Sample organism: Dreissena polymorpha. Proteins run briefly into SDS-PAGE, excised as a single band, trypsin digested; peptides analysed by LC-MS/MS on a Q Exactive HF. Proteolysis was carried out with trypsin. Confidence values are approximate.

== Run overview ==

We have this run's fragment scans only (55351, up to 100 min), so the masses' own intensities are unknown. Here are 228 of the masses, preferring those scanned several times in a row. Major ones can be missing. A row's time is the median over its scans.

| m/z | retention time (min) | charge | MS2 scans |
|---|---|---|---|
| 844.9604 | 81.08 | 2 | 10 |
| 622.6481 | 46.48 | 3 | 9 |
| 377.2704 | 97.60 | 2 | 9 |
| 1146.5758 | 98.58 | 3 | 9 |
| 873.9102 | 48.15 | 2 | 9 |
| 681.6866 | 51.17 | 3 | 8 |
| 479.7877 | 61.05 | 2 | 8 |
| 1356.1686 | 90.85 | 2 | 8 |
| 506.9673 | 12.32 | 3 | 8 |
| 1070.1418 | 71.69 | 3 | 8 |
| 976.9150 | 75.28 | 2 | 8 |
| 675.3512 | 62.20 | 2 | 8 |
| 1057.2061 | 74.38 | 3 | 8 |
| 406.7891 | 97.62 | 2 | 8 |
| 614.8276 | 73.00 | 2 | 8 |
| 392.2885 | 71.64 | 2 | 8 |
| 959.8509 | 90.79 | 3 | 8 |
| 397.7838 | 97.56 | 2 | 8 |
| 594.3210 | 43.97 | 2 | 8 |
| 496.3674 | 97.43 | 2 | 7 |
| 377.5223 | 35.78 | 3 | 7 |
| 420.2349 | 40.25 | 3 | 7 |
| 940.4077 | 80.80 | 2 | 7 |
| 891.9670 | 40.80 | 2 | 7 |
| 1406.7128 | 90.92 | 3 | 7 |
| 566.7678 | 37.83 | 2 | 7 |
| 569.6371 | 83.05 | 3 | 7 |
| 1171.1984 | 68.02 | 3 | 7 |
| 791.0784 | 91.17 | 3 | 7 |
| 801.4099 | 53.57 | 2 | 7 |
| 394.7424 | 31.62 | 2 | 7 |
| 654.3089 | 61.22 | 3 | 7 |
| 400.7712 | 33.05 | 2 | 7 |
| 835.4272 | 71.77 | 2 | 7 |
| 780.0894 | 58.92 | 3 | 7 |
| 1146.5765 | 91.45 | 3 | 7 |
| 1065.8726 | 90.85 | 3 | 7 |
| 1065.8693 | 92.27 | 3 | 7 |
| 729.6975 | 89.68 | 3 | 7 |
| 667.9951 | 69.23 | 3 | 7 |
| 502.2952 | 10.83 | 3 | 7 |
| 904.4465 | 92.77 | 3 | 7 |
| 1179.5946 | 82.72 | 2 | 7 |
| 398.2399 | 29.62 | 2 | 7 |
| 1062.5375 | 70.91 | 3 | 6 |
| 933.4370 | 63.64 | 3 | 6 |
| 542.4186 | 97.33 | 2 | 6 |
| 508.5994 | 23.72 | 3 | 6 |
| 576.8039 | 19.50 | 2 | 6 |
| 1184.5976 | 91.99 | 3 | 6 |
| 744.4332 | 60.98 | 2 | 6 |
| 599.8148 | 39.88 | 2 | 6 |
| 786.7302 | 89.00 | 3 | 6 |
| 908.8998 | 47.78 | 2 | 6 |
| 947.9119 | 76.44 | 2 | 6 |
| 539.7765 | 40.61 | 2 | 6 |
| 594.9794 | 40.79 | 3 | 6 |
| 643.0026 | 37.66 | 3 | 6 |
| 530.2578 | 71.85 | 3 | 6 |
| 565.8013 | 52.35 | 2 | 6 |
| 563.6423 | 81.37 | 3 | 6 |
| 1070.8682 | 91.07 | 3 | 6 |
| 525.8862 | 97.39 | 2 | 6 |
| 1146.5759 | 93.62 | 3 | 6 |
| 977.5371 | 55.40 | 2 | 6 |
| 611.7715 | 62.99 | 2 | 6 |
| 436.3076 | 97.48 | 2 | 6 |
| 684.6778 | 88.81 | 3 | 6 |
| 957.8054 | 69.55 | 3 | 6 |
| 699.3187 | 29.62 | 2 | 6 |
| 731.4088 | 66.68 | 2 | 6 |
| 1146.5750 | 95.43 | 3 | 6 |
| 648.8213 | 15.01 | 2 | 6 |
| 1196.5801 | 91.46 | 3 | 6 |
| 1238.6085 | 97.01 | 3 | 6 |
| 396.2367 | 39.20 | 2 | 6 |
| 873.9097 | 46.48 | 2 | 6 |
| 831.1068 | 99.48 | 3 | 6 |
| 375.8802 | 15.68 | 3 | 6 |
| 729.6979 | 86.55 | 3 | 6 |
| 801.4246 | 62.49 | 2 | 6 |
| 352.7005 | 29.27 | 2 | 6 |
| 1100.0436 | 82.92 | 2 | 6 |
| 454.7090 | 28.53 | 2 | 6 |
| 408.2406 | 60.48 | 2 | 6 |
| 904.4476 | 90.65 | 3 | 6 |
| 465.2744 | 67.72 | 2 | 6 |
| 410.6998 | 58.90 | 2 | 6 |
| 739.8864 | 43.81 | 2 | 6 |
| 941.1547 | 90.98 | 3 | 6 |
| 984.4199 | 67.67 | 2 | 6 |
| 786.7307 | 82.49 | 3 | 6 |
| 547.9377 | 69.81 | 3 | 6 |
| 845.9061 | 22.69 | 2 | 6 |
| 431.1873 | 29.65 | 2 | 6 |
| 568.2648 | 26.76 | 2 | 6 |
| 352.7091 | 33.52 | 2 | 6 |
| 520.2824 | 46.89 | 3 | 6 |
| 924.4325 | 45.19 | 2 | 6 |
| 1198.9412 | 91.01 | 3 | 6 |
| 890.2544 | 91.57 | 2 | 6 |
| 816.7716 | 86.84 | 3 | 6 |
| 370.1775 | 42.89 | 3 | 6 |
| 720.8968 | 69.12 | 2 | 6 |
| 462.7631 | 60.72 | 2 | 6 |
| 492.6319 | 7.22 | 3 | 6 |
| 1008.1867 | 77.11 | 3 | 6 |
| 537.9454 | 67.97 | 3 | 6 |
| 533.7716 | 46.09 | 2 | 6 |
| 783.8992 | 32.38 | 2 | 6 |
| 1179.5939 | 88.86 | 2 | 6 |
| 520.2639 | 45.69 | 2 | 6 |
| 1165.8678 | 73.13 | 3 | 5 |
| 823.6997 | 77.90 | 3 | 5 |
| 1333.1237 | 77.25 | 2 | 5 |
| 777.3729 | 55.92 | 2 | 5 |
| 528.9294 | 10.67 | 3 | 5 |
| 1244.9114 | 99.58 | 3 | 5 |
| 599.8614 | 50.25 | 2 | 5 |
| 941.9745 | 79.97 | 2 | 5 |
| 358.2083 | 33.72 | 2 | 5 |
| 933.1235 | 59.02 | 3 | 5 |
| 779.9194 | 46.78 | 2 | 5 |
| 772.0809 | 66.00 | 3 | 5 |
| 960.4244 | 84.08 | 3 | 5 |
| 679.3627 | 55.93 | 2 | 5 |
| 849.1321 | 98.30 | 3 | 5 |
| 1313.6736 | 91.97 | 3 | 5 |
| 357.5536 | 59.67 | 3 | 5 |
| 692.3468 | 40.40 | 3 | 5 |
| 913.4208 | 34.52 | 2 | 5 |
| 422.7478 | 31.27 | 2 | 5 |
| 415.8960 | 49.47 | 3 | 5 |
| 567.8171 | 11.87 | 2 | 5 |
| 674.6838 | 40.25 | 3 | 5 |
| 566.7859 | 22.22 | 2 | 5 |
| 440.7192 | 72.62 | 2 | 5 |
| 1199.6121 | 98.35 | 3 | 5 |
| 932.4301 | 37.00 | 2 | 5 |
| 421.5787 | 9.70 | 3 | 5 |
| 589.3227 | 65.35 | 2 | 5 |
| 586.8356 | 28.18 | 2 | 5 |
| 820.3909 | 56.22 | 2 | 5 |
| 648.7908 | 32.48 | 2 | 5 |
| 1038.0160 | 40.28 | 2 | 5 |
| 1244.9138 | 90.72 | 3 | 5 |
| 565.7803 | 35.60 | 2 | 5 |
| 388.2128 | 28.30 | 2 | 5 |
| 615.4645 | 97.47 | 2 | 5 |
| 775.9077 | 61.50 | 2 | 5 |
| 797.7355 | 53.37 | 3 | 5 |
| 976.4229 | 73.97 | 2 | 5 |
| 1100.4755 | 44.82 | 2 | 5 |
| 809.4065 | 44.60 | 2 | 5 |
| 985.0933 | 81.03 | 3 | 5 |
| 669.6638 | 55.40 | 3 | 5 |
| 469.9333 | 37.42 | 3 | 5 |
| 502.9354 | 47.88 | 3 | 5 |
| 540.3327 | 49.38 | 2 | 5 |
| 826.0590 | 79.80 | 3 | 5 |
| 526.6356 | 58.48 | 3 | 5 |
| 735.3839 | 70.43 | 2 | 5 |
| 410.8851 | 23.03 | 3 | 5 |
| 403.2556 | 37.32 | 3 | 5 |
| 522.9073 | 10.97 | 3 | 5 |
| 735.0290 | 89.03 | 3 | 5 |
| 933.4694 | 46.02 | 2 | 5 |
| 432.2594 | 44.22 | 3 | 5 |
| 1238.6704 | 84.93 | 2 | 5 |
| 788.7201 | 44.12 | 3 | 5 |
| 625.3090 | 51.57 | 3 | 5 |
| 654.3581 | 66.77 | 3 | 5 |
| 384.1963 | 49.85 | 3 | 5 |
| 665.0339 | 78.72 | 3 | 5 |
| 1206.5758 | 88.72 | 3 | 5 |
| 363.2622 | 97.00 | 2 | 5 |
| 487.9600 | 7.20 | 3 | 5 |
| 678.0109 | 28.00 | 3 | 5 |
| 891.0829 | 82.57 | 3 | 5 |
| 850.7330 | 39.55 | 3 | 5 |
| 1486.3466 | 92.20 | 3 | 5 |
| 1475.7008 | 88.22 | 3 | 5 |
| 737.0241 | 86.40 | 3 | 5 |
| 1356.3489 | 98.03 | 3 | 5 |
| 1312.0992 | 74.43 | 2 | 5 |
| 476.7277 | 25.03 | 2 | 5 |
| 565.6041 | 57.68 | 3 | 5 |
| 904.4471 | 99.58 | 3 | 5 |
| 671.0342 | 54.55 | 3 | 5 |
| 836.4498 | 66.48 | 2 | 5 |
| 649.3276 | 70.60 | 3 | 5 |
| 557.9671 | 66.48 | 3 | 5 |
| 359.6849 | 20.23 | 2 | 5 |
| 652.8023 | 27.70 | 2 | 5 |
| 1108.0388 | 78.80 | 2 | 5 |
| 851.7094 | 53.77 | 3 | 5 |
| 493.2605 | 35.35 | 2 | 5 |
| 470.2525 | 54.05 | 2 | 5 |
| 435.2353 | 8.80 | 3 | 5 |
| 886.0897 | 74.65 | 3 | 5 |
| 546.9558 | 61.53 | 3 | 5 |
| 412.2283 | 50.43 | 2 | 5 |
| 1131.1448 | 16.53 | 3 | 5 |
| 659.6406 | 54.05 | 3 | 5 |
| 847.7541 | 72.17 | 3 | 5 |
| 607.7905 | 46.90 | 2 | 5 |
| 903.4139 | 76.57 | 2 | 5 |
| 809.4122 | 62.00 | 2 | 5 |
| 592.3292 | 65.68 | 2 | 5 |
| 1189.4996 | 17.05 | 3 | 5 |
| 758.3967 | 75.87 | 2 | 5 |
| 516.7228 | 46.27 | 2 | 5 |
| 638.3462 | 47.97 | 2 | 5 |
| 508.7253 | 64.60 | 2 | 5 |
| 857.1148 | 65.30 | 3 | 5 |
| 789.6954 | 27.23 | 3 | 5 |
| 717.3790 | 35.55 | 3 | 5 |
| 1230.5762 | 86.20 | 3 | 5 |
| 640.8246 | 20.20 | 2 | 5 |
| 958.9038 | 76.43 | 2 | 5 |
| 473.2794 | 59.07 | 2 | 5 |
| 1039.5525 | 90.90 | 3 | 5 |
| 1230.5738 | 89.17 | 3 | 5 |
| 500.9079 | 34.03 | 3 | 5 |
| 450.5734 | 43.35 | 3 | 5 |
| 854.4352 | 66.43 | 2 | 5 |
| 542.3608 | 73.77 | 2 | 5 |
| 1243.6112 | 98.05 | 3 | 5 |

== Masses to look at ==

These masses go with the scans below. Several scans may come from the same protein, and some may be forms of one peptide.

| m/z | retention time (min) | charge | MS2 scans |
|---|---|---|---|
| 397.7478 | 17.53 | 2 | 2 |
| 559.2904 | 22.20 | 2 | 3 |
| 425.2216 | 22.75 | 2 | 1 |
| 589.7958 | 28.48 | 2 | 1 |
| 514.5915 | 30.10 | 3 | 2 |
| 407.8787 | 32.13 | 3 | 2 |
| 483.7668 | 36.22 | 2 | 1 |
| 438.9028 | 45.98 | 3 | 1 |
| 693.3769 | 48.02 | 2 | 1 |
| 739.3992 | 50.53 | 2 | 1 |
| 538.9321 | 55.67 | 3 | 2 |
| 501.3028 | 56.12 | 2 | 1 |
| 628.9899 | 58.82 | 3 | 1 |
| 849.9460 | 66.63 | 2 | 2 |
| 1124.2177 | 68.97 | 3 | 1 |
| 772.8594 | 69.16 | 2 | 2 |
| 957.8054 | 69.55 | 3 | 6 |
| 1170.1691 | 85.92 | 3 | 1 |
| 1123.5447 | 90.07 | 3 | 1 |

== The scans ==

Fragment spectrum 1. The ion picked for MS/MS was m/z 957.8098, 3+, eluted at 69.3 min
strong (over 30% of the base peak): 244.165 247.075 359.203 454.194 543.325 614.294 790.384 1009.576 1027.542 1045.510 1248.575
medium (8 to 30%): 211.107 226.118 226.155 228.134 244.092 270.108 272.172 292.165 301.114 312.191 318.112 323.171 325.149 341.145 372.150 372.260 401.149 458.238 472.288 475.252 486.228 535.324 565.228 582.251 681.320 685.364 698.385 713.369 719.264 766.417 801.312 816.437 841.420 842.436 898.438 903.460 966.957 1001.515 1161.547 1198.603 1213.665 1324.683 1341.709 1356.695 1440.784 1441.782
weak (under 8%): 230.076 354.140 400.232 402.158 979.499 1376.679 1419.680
Annotated peaks: y(17)^2 (1027.542), y(8) (1009.576), b(2) (247.075), y(2) (244.165), internal PPQYQ (614.294), y(10) (1213.665), internal PPQ (323.171), y(3) (372.260), b(3) (318.112), y(5) (698.385), b(4)-H2O (401.149), y(12) iso1 (1441.782), y(11) (1341.709), internal AND (301.114), y(2)-H2O (226.155), y(11)-NH3 (1324.683), b(8)-NH3 (801.312), y(12) (1440.784), internal PTI (312.191), b(7) (719.264), internal PTIYYK (766.417), internal PTIY (475.252), y(4) (535.324)
Peptide candidates:
1) MDATANDVPPQYQVQGFPTIYYKPK (firm, 99%)
Source protein: Protein disulfide-isomerase (DPMN_114495, A0A9D4QRL5)

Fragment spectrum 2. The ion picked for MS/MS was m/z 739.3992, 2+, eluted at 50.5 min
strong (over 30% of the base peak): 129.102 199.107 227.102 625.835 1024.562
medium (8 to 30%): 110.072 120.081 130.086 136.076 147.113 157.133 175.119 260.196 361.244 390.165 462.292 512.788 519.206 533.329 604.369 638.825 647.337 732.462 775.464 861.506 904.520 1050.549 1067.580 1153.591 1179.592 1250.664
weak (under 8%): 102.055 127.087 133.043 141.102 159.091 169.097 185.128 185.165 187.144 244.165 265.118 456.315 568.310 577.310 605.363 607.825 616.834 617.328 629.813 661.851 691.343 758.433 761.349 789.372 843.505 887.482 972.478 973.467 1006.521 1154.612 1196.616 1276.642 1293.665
Annotated peaks: no ion series assigned
Peptide candidates: none found

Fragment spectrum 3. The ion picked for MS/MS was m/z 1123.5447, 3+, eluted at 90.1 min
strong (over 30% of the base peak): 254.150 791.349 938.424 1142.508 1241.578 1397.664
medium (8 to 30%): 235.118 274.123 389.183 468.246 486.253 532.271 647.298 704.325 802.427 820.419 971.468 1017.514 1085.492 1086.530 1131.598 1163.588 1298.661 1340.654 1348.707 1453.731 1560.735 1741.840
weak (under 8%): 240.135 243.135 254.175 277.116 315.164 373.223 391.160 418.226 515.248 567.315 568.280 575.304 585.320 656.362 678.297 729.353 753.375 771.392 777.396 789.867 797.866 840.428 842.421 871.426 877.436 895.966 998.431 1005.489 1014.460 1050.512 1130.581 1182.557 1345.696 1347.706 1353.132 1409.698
Annotated peaks: y(11) (1142.508), y(12) (1241.578), y(8) (791.349), y(9) (938.424), y(14) (1397.664), y(10) (1085.492), y(5) (532.271), y(15) (1560.735), y(7) (704.325), b(4)-H2O (468.246), b(9) (971.468), y(6) (647.298), b(4)-NH3^2 (235.118), b(4) (486.253), y(13) (1340.654), b(7) (771.392), b(18)-NH3^2 (1005.489), b(12) (1345.696), b(7)-H2O (753.375), b(5)-H2O (567.315), b(6) (656.362), internal FE (277.116), b(5) (585.320), y(5)-NH3 (515.248), b(2) (243.135), b(8) (842.421), internal NFE (391.160), y(4) (418.226)
Peptide candidates:
1) ELKDVADAEKFVANFEYGVVGFFSGDNEAAK picked at isotope +2 (good, 85%)
2) ELKDVADAEKFVAN(deam)FEYGVVGFFSGDNEAAK picked at isotope +1 (speculative, 10%)
The 1 Da shift has two readings: isotope or deamidation.
Source protein: Protein disulfide-isomerase (DPMN_114495, A0A9D4QRL5)

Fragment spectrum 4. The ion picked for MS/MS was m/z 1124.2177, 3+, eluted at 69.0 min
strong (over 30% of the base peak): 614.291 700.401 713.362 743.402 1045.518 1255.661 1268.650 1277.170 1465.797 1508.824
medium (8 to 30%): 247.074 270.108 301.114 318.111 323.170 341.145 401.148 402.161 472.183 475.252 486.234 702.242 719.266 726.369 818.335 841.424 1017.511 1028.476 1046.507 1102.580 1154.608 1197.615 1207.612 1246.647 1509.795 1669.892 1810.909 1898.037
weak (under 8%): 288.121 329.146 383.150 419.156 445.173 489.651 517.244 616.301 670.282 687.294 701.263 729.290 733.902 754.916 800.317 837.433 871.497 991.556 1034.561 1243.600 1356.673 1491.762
Annotated peaks: y(22)^2 (1277.170), y(7) (743.402), internal PPQYQV (713.362), y(22)-NH3^2 (1268.650), y(13) (1508.824), internal PPQYQ (614.291), y(10) (1197.615), b(3) (318.111), b(7) (719.266), internal PPQ (323.170), b(4)-H2O (401.148), b(8) (818.335), internal PPQY (486.234), b(7)-NH3 (702.242), b(5)-H2O (472.183), internal AND (301.114), b(2) (247.074), y(7)-NH3 (726.369), y(5) (475.252), internal TAND (402.161), internal DAT-H2O (270.108), y(9) (1034.561), b(7)-H2O (701.263), b(8)-H2O (800.317), y(8) (871.497), b(4) (419.156), y(13)^2 (754.916), internal DAT (288.121), internal NDV (329.146)
Peptide candidates:
1) MDATANDVPPQYQVQGFPTIYYKPK(carb)GSSPK (speculative, 25%)
2) MDATANDVPPQYQVQGFPTIYYK(carb)PKGSSPK (speculative, 10%)
These differ only in where the modification sits.
Source protein: Protein disulfide-isomerase (DPMN_114495, A0A9D4QRL5), if the peptide is right

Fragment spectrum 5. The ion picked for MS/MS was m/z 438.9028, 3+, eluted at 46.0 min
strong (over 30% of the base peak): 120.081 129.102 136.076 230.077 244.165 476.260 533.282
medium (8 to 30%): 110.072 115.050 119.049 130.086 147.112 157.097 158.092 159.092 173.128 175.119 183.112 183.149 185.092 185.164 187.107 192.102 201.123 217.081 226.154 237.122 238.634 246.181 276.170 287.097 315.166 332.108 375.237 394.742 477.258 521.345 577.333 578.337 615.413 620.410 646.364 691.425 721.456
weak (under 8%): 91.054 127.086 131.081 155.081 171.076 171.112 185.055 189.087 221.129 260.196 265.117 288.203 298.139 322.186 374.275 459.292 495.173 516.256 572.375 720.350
Annotated peaks: immonium Y (136.076), y(1)-H2O (129.102), immonium F (120.081), y(1) (147.112), internal TDD (332.108), y(6) (721.456), y(4) (521.345), a(2) (237.122), y(1)-NH3 (130.086), y(5) (620.410), y(2) (246.181), internal VFK (375.237), b(4) (495.173), b(2) (265.117), y(3) (374.275)
Peptide candidates:
1) YTDDVTVFKVK (firm, 99%)
Source protein: Protein disulfide-isomerase (DPMN_114495, A0A9D4QRL5)

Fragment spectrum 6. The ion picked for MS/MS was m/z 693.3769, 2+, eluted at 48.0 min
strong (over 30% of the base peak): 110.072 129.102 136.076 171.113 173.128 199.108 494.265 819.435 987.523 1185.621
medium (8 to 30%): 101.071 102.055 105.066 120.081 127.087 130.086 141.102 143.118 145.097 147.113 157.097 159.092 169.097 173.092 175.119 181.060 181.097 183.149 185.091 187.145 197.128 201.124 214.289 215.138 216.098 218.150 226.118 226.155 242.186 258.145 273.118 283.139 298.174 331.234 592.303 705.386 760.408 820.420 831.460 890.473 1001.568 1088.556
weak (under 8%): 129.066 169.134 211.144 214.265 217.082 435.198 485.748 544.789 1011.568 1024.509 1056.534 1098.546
Annotated peaks: y(9) (987.523), y(9)^2 (494.265), a(2) (173.128), y(7) (819.435), y(11) (1185.621), y(1) (175.119), y(5) (592.303), y(8) (890.473), b(2) (201.124), y(6) (705.386), internal PAN (283.139), b(3) (298.174), y(10) (1088.556), y(9)-NH3^2 (485.748), y(10)^2 (544.789)
Peptide candidates:
1) SIPTPANLTNTTR (good, 90%)
Source protein: cGMP-dependent protein kinase (DPMN_026545, A0A9D4LT55)
Looks chimeric with: GISQGLADNTVIAK/2 at m/z 693.88, with y(1) (147.113), b(2) (171.113), y(2) (218.150), b(3) (258.145), y(3) (331.234), y(8) (831.460), y(10) (1001.568), b(11) (1056.534)

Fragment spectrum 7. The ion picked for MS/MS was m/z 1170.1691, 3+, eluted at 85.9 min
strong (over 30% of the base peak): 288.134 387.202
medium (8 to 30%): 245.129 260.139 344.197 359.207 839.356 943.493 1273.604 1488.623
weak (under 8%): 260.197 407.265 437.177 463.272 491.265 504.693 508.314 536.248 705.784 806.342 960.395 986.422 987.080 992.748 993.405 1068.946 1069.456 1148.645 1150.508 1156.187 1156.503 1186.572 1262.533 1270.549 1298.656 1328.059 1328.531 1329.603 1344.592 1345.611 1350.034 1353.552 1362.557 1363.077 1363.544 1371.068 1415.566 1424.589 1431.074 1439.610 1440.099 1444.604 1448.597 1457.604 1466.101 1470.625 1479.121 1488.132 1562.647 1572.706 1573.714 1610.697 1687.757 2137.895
Annotated peaks: no ion series assigned
Peptide candidates: no confident match

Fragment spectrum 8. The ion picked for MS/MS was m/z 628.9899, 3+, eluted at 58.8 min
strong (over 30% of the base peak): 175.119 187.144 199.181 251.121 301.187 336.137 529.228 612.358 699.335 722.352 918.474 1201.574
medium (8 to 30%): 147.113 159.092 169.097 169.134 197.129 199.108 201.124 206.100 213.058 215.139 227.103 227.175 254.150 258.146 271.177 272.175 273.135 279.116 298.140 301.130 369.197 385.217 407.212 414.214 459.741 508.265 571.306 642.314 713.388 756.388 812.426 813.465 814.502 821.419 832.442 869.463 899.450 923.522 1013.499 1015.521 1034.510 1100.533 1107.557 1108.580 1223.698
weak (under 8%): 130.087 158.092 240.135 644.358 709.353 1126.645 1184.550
Annotated peaks: y(6) (699.335), y(1) (175.119), y(11) (1201.574), y(4) (529.228), y(8) (899.450), y(10) (1100.533), y(7) (812.426), immonium W (159.092), b(2) (271.177), y(5) (642.314), b(2)-NH3 (254.150), internal NWI (414.214), y(3) (369.197), internal SLG (258.146), y(9) (1013.499), b(3) (385.217), b(4) (571.306), y(11)-NH3 (1184.550), internal SLG-H2O (240.135), y(1)-NH3 (158.092)
Peptide candidates:
1) VK(carb)NWITSNSLGLC(cam)GHR (good, 85%)
Source protein: Protein disulfide-isomerase (DPMN_114495, A0A9D4QRL5)

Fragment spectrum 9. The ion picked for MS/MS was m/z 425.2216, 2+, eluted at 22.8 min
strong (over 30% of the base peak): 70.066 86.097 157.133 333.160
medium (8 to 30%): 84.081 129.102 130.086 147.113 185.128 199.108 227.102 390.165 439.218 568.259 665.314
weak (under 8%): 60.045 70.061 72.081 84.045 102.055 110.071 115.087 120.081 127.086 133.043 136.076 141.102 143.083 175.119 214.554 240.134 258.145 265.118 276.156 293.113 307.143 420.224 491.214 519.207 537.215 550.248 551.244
Annotated peaks: immonium L/I (86.097), a(2) (157.133), immonium P (70.066), y(5)^2 (333.160), internal PE (227.102), y(1)-H2O (129.102), y(3) (439.218), y(5) (665.314), immonium K-NH3 (84.081), y(1) (147.113), b(2) (185.128), y(4) (568.259), internal PEY (390.165), internal PE-CO (199.108), y(1)-NH3 (130.086), immonium Y (136.076), internal PEYE (519.207), y(2) (276.156), y(2)-H2O (258.145), internal EY (293.113), y(4)-H2O (550.248), internal EY-CO (265.118), immonium E (102.055), immonium E-H2O (84.045)
Peptide candidates:
1) LAPEYEK (firm, 99%)
Source protein: Protein disulfide-isomerase (DPMN_114495, A0A9D4QRL5)

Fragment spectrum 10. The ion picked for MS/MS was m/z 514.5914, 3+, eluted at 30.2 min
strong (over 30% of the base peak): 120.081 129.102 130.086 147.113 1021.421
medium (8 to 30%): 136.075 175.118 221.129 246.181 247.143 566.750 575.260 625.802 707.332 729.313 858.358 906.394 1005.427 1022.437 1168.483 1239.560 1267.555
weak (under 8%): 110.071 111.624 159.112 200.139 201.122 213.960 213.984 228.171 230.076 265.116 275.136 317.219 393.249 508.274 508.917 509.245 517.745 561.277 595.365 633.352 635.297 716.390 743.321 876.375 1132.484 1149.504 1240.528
Annotated peaks: y(1)-H2O (129.102), y(1) (147.113), y(1)-NH3 (130.086), immonium F (120.081), y(12)^2 (707.332), immonium Y (136.075), y(2) (246.181), b(10)-NH3^2 (566.750), b(10)^2 (575.260), y(11)^2 (625.802), internal FV (247.143), y(3) (393.249), prec-NH3^3 (508.917), y(10)^2 (561.277), b(9)-NH3^2 (509.245), b(10)-NH3 (1132.484), b(10) (1149.504), b(9)^2 (517.745), b(2)-NH3 (275.136), y(4) (508.274), y(2)-H2O (228.171)
Peptide candidates:
1) KYEGGREVDDFVK (firm, 99%)
Source protein: Protein disulfide-isomerase (DPMN_114495, A0A9D4QRL5)

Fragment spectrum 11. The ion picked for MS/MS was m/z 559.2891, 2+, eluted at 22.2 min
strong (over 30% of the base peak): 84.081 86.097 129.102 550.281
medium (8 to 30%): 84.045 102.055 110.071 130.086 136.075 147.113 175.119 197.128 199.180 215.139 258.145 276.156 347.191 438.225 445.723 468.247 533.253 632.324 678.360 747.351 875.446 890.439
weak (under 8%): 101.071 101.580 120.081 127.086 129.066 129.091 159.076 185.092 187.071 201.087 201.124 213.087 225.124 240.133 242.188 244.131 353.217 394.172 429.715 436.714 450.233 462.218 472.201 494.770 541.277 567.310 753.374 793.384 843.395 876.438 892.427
Annotated peaks: y(1)-H2O (129.102), immonium K-NH3 (84.081), immonium L/I (86.097), prec-H2O^2 (550.281), y(1) (147.113), y(7) (747.351), a(2) (215.139), y(1)-NH3 (130.086), y(8) (875.446), b(4)-H2O (468.247), y(5) (533.253), y(6) (632.324), y(3) (347.191), y(8)^2 (438.225), a(1) (102.055), y(2) (276.156), immonium E-H2O (84.045), y(2)-H2O (258.145), y(9)^2 (494.770), internal AE (201.087), y(4) (462.218), b(5)-H2O (567.310), internal AD-CO (159.076), y(8)-NH3^2 (429.715), b(3)-H2O (353.217), b(2)-H2O (225.124), b(7)-H2O (753.374), internal AD (187.071), internal KD (244.131), internal LK (242.188)
Peptide candidates:
1) ELKDVADAEK (firm, 99%)
Source protein: Protein disulfide-isomerase (DPMN_114495, A0A9D4QRL5)

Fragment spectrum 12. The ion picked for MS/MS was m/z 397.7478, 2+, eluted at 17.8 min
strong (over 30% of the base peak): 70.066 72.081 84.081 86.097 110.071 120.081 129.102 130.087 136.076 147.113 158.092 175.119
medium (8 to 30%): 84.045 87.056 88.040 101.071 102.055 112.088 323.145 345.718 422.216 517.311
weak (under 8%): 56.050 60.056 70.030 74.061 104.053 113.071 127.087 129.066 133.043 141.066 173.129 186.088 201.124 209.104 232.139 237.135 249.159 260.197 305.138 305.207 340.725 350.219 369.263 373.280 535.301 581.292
Annotated peaks: immonium L/I (86.097), y(1)-H2O (129.102), immonium K-NH3 (84.081), immonium H (110.071), y(1) (147.113), immonium V (72.081), y(1)-NH3 (130.087), a(2) (158.092), b(4) (422.216), b(3) (323.145), a(1) (87.056), y(5)^2 (305.207), b(5) (535.301), y(6)^2 (340.725), y(2) (260.197), internal HV (237.135), internal AH (209.104), b(3)-H2O (305.138), y(3) (373.280), internal HVL (350.219), b(2) (186.088)
Peptide candidates:
1) NAHVLIK (good, 95%)
Source protein: cGMP-dependent protein kinase (DPMN_026545, A0A9D4LT55)

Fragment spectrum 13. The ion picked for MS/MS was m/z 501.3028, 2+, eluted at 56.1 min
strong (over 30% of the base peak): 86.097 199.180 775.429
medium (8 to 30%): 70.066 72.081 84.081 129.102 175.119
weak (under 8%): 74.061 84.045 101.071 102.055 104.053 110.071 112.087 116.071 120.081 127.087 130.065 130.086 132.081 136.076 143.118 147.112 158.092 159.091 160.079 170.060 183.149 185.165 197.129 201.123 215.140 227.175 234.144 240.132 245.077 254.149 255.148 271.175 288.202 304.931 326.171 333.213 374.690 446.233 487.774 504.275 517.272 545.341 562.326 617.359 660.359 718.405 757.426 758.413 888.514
Annotated peaks: immonium L/I (86.097), y(7) (775.429), a(2) (199.180), y(1) (175.119), b(2) (227.175), y(2) (288.202), y(4) (504.275), y(7)-H2O (757.426), y(5) (617.359), y(6) (718.405), y(8) (888.514), internal LS (201.123), internal TL (215.140), immonium E-H2O (84.045), immonium E (102.055), y(2)-NH3 (271.175), internal TL-H2O (197.129), immonium R-NH3 (112.087), y(1)-NH3 (158.092), immonium T (74.061)
Peptide candidates:
1) LIGTLSELR (firm, 99%)
Source protein: cGMP-dependent protein kinase (DPMN_026545, A0A9D4LT55)

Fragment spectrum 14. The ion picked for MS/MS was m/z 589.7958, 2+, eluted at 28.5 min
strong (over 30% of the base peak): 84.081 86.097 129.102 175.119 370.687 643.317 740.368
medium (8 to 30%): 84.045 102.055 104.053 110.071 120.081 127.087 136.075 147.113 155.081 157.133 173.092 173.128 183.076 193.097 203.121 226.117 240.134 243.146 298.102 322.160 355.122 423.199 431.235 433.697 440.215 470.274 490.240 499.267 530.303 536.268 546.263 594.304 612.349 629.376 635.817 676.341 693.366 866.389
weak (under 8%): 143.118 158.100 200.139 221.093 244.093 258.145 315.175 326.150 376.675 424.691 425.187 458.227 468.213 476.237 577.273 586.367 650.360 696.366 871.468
Annotated peaks: immonium L/I (86.097), y(1) (175.119), y(5)-CH4SO (629.376), y(2) (322.160), b(2)-H2O (183.076), b(4)-H2O (355.122), y(5) (693.366), y(5)-NH3 (676.341), a(1) (102.055), immonium M (104.053), a(2) (173.092), y(4) (594.304), y(3) (423.199), immonium E-H2O (84.045), b(3)-H2O (298.102), y(4)-CH4SO (530.303), y(4)-NH3 (577.273), internal ADG (244.093), b(5)-H2O (468.213)
Peptide candidates:
1) EADGIVK(carb)TM(ox)R (good, 90%)
Source protein: Protein disulfide-isomerase (DPMN_114495, A0A9D4QRL5)

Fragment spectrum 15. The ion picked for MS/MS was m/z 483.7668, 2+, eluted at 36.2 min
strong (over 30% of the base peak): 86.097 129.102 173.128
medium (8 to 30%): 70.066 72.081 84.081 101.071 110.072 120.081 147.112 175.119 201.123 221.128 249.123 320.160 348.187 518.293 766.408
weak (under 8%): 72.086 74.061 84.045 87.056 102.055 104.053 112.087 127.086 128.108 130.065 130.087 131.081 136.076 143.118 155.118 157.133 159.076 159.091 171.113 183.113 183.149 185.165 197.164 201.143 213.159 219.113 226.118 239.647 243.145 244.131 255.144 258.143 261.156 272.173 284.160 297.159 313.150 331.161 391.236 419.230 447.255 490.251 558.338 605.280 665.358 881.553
Annotated peaks: a(2) (173.128), y(1)-H2O (129.102), immonium K-NH3 (84.081), b(2) (201.123), immonium V (72.081), y(3) (348.187), y(7) (766.408), internal TFA (320.160), y(5) (518.293), immonium F (120.081), internal TF-CO (221.128), y(1) (147.112), internal TF (249.123), y(2) (261.156), y(4) (447.255), a(1) (74.061), y(6) (665.358), y(1)-NH3 (130.087), internal AVS (258.143), immonium N (87.056), internal AV-CO (143.118), y(2)-NH3 (244.131), b(2)-H2O (183.113), y(2)-H2O (243.145), internal VTFA (419.230), b(3)-H2O (284.160), internal FA (219.113), internal AV (171.113), y(3)-NH3 (331.161)
Peptide candidates:
1) TVTFAVSNK (firm, 99%)
Source protein: Protein disulfide-isomerase (DPMN_114495, A0A9D4QRL5)

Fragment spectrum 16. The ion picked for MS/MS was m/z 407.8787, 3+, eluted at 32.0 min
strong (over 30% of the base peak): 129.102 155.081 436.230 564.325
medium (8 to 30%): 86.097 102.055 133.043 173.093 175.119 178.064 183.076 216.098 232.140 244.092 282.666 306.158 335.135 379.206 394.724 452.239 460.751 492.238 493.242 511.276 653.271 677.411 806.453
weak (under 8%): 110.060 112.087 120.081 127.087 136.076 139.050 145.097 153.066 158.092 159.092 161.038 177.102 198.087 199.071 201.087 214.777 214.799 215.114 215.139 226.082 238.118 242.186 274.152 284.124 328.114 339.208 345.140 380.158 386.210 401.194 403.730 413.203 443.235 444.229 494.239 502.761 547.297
Annotated peaks: y(4) (436.230), y(5) (564.325), y(1) (175.119), y(7)-H2O^2 (394.724), immonium L/I (86.097), internal TN (216.098), y(6) (677.411), y(5)^2 (282.666), b(2)-H2O (183.076), y(9)^2 (511.276), y(2) (232.140), y(8)^2 (460.751), a(2) (173.093), internal NE (244.092), a(1) (102.055), y(8)-NH3^2 (452.239), y(3) (379.206), y(7) (806.453), y(1)-NH3 (158.092), y(9)-NH3^2 (502.761), y(5)-NH3^2 (274.152), internal TNE (345.140), y(2)-NH3 (215.114), internal NE-H2O (226.082), b(3)-H2O (284.124), y(6)^2 (339.208), immonium R-NH3 (112.087), immonium F (120.081), internal LK (242.186), internal TN-H2O (198.087), y(7)^2 (403.730), b(2) (201.087), y(5)-NH3 (547.297)
Peptide candidates:
1) EATNELKGFGR (firm, 99%)
Source protein: Protein disulfide-isomerase (DPMN_114495, A0A9D4QRL5)

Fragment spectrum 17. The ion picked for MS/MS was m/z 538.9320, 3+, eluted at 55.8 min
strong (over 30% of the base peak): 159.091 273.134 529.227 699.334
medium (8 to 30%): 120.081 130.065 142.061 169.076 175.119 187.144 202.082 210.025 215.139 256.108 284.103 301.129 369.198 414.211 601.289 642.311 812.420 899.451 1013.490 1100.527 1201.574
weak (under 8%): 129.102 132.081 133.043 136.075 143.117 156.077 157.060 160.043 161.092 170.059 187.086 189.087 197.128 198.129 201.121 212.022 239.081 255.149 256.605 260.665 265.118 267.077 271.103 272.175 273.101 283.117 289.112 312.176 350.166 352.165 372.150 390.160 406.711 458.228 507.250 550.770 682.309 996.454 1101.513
Against scan 8, this peptide measures about 270.17 Da lighter. Shared peaks include that scan's y(4), y(5), y(6), y(7), y(8), y(9), y(10) and y(11). Moved by the same mass: that scan's b(4) to 301.129 (b(2) here).
Annotated peaks: y(6) (699.334), a(2) (273.134), immonium W (159.091), y(4) (529.227), y(7) (812.420), y(1) (175.119), y(8) (899.451), y(3) (369.198), y(10) (1100.527), b(2) (301.129), y(5) (642.311), y(9) (1013.490), internal IT-CO (187.144), y(11) (1201.574), b(3) (414.211), y(11)^2 (601.289), b(2)-NH3 (284.103), internal SN (202.082), internal IT (215.139), b(2)-H2O (283.117), internal SNS-H2O (271.103), y(6)-NH3 (682.309), internal TS-CO (161.092), y(4)^2 (265.118), y(7)^2 (406.711), y(6)^2 (350.166), y(2) (312.176), y(10)^2 (550.770), internal IT-H2O (197.128), y(9)-NH3 (996.454), y(4)-NH3^2 (256.605), y(9)^2 (507.250), internal TSNS (390.160), immonium C(cam) (133.043), internal TS (189.087), internal SNS (289.112), internal SL (201.121)
Peptide candidates:
1) NWITSNSLGLC(cam)GHR (firm, 99%)
Source protein: Protein disulfide-isomerase (DPMN_114495, A0A9D4QRL5)

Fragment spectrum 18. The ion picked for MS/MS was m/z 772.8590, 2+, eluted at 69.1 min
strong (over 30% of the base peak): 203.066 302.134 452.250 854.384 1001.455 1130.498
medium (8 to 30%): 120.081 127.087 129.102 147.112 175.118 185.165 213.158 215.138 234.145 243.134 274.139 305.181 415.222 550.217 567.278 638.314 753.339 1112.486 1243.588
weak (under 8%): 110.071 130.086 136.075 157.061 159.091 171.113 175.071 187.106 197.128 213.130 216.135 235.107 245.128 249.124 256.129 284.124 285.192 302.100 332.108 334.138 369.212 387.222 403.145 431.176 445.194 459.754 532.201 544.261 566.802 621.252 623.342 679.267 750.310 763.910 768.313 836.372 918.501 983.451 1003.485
Annotated peaks: b(3) (302.134), y(9) (1001.455), y(10) (1130.498), b(2) (203.066), y(4) (452.250), y(8) (854.384), y(1)-H2O (129.102), y(6) (638.314), internal LE (243.134), immonium F (120.081), y(7) (753.339), y(11) (1243.588), y(2) (234.145), internal VL-CO (185.165), y(3) (305.181), y(10)-H2O (1112.486), internal LE-CO (215.138), y(5) (567.278), a(3) (274.139), internal VL (213.158), b(4) (415.222), y(1) (147.112), internal FT (249.124), a(2) (175.071), internal TDAD (403.145), y(1)-NH3 (130.086), y(9)-H2O (983.451), a(4) (387.222), internal ADF (334.138), internal DAD (302.100), b(5) (544.261), y(2)-H2O (216.135), y(8)-H2O (836.372), b(3)-H2O (284.124)
Peptide candidates:
1) SDVLEFTDADFASK (firm, 99%)
Source protein: Protein disulfide-isomerase (DPMN_114495, A0A9D4QRL5)

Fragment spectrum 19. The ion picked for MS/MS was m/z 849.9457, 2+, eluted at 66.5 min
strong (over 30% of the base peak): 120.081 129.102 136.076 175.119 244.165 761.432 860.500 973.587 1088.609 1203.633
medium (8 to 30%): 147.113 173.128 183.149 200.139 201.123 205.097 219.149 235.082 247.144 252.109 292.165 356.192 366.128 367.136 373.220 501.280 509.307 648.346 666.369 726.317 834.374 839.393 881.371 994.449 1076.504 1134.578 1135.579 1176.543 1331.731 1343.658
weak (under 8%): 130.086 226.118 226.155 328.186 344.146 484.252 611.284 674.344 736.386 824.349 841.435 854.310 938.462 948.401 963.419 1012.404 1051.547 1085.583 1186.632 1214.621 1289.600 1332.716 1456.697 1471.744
Annotated peaks: immonium Y (136.076), y(10) (1203.633), y(7) (860.500), y(6) (761.432), y(9) (1088.609), y(8) (973.587), y(1) (175.119), immonium F (120.081), y(5) (648.346), y(3) (373.220), y(11) (1331.731), y(4) (501.280), internal YK (292.165), y(11)^2 (666.369), y(3)-NH3 (356.192), b(6) (726.317), b(7) (839.393), b(2) (205.097), b(5) (611.284), b(9) (1051.547), internal DDI (344.146), internal DIV (328.186), prec-NH3^2 (841.435), y(4)-NH3 (484.252), internal QP (226.118), b(8) (938.462)
Peptide candidates:
1) FGYKDDIVLFQPTR (firm, 99%)
Source protein: Protein disulfide-isomerase (DPMN_114495, A0A9D4QRL5)

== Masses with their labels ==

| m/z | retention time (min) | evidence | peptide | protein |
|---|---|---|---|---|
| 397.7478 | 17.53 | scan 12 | NAHVLIK | cGMP-dependent protein kinase (A0A9D4LT55) |
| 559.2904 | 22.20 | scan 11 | ELKDVADAEK | Protein disulfide-isomerase (A0A9D4QRL5) |
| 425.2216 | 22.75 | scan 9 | LAPEYEK | Protein disulfide-isomerase (A0A9D4QRL5) |
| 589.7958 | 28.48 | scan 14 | EADGIVK(carb)TM(ox)R | Protein disulfide-isomerase (A0A9D4QRL5) |
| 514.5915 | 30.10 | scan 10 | KYEGGREVDDFVK | Protein disulfide-isomerase (A0A9D4QRL5) |
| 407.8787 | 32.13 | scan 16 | EATNELKGFGR | Protein disulfide-isomerase (A0A9D4QRL5) |
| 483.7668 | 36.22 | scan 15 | TVTFAVSNK | Protein disulfide-isomerase (A0A9D4QRL5) |
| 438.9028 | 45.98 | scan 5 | YTDDVTVFKVK | Protein disulfide-isomerase (A0A9D4QRL5) |
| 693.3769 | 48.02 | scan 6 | SIPTPANLTNTTR | cGMP-dependent protein kinase (A0A9D4LT55) |
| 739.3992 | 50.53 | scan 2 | unlabelled | - |
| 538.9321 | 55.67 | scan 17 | NWITSNSLGLC(cam)GHR | Protein disulfide-isomerase (A0A9D4QRL5) |
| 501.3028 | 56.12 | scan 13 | LIGTLSELR | cGMP-dependent protein kinase (A0A9D4LT55) |
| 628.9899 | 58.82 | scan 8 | VK(carb)NWITSNSLGLC(cam)GHR | Protein disulfide-isomerase (A0A9D4QRL5) |
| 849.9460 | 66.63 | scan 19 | FGYKDDIVLFQPTR | Protein disulfide-isomerase (A0A9D4QRL5) |
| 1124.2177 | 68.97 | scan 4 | MDATANDVPPQYQVQGFPTIYYKPK(carb)GSSPK (only a guess) | Protein disulfide-isomerase (A0A9D4QRL5), if the peptide is right |
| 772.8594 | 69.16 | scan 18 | SDVLEFTDADFASK | Protein disulfide-isomerase (A0A9D4QRL5) |
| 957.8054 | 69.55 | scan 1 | MDATANDVPPQYQVQGFPTIYYKPK | Protein disulfide-isomerase (A0A9D4QRL5) |
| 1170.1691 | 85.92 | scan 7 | unlabelled | - |
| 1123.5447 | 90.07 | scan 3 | ELKDVADAEKFVANFEYGVVGFFSGDNEAAK picked at isotope +2 | Protein disulfide-isomerase (A0A9D4QRL5) |

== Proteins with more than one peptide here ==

- Scans 1, 3, 5, 8, 9, 10, 11, 14, 15, 16, 17, 18 and 19: 13 peptides of Protein disulfide-isomerase (DPMN_114495, A0A9D4QRL5). These scans cover residues 17-30, 52-58, 112-121, 130-160, 187-200, 212-236, 284-292, 419-443, 449-461 and 466-476 of its 488 residues. Scan 4 may belong here too.
- Scans 6, 12 and 13: 3 peptides of cGMP-dependent protein kinase (DPMN_026545, A0A9D4LT55). These scans cover residues 24-36, 416-424 and 693-699 of its 777 residues.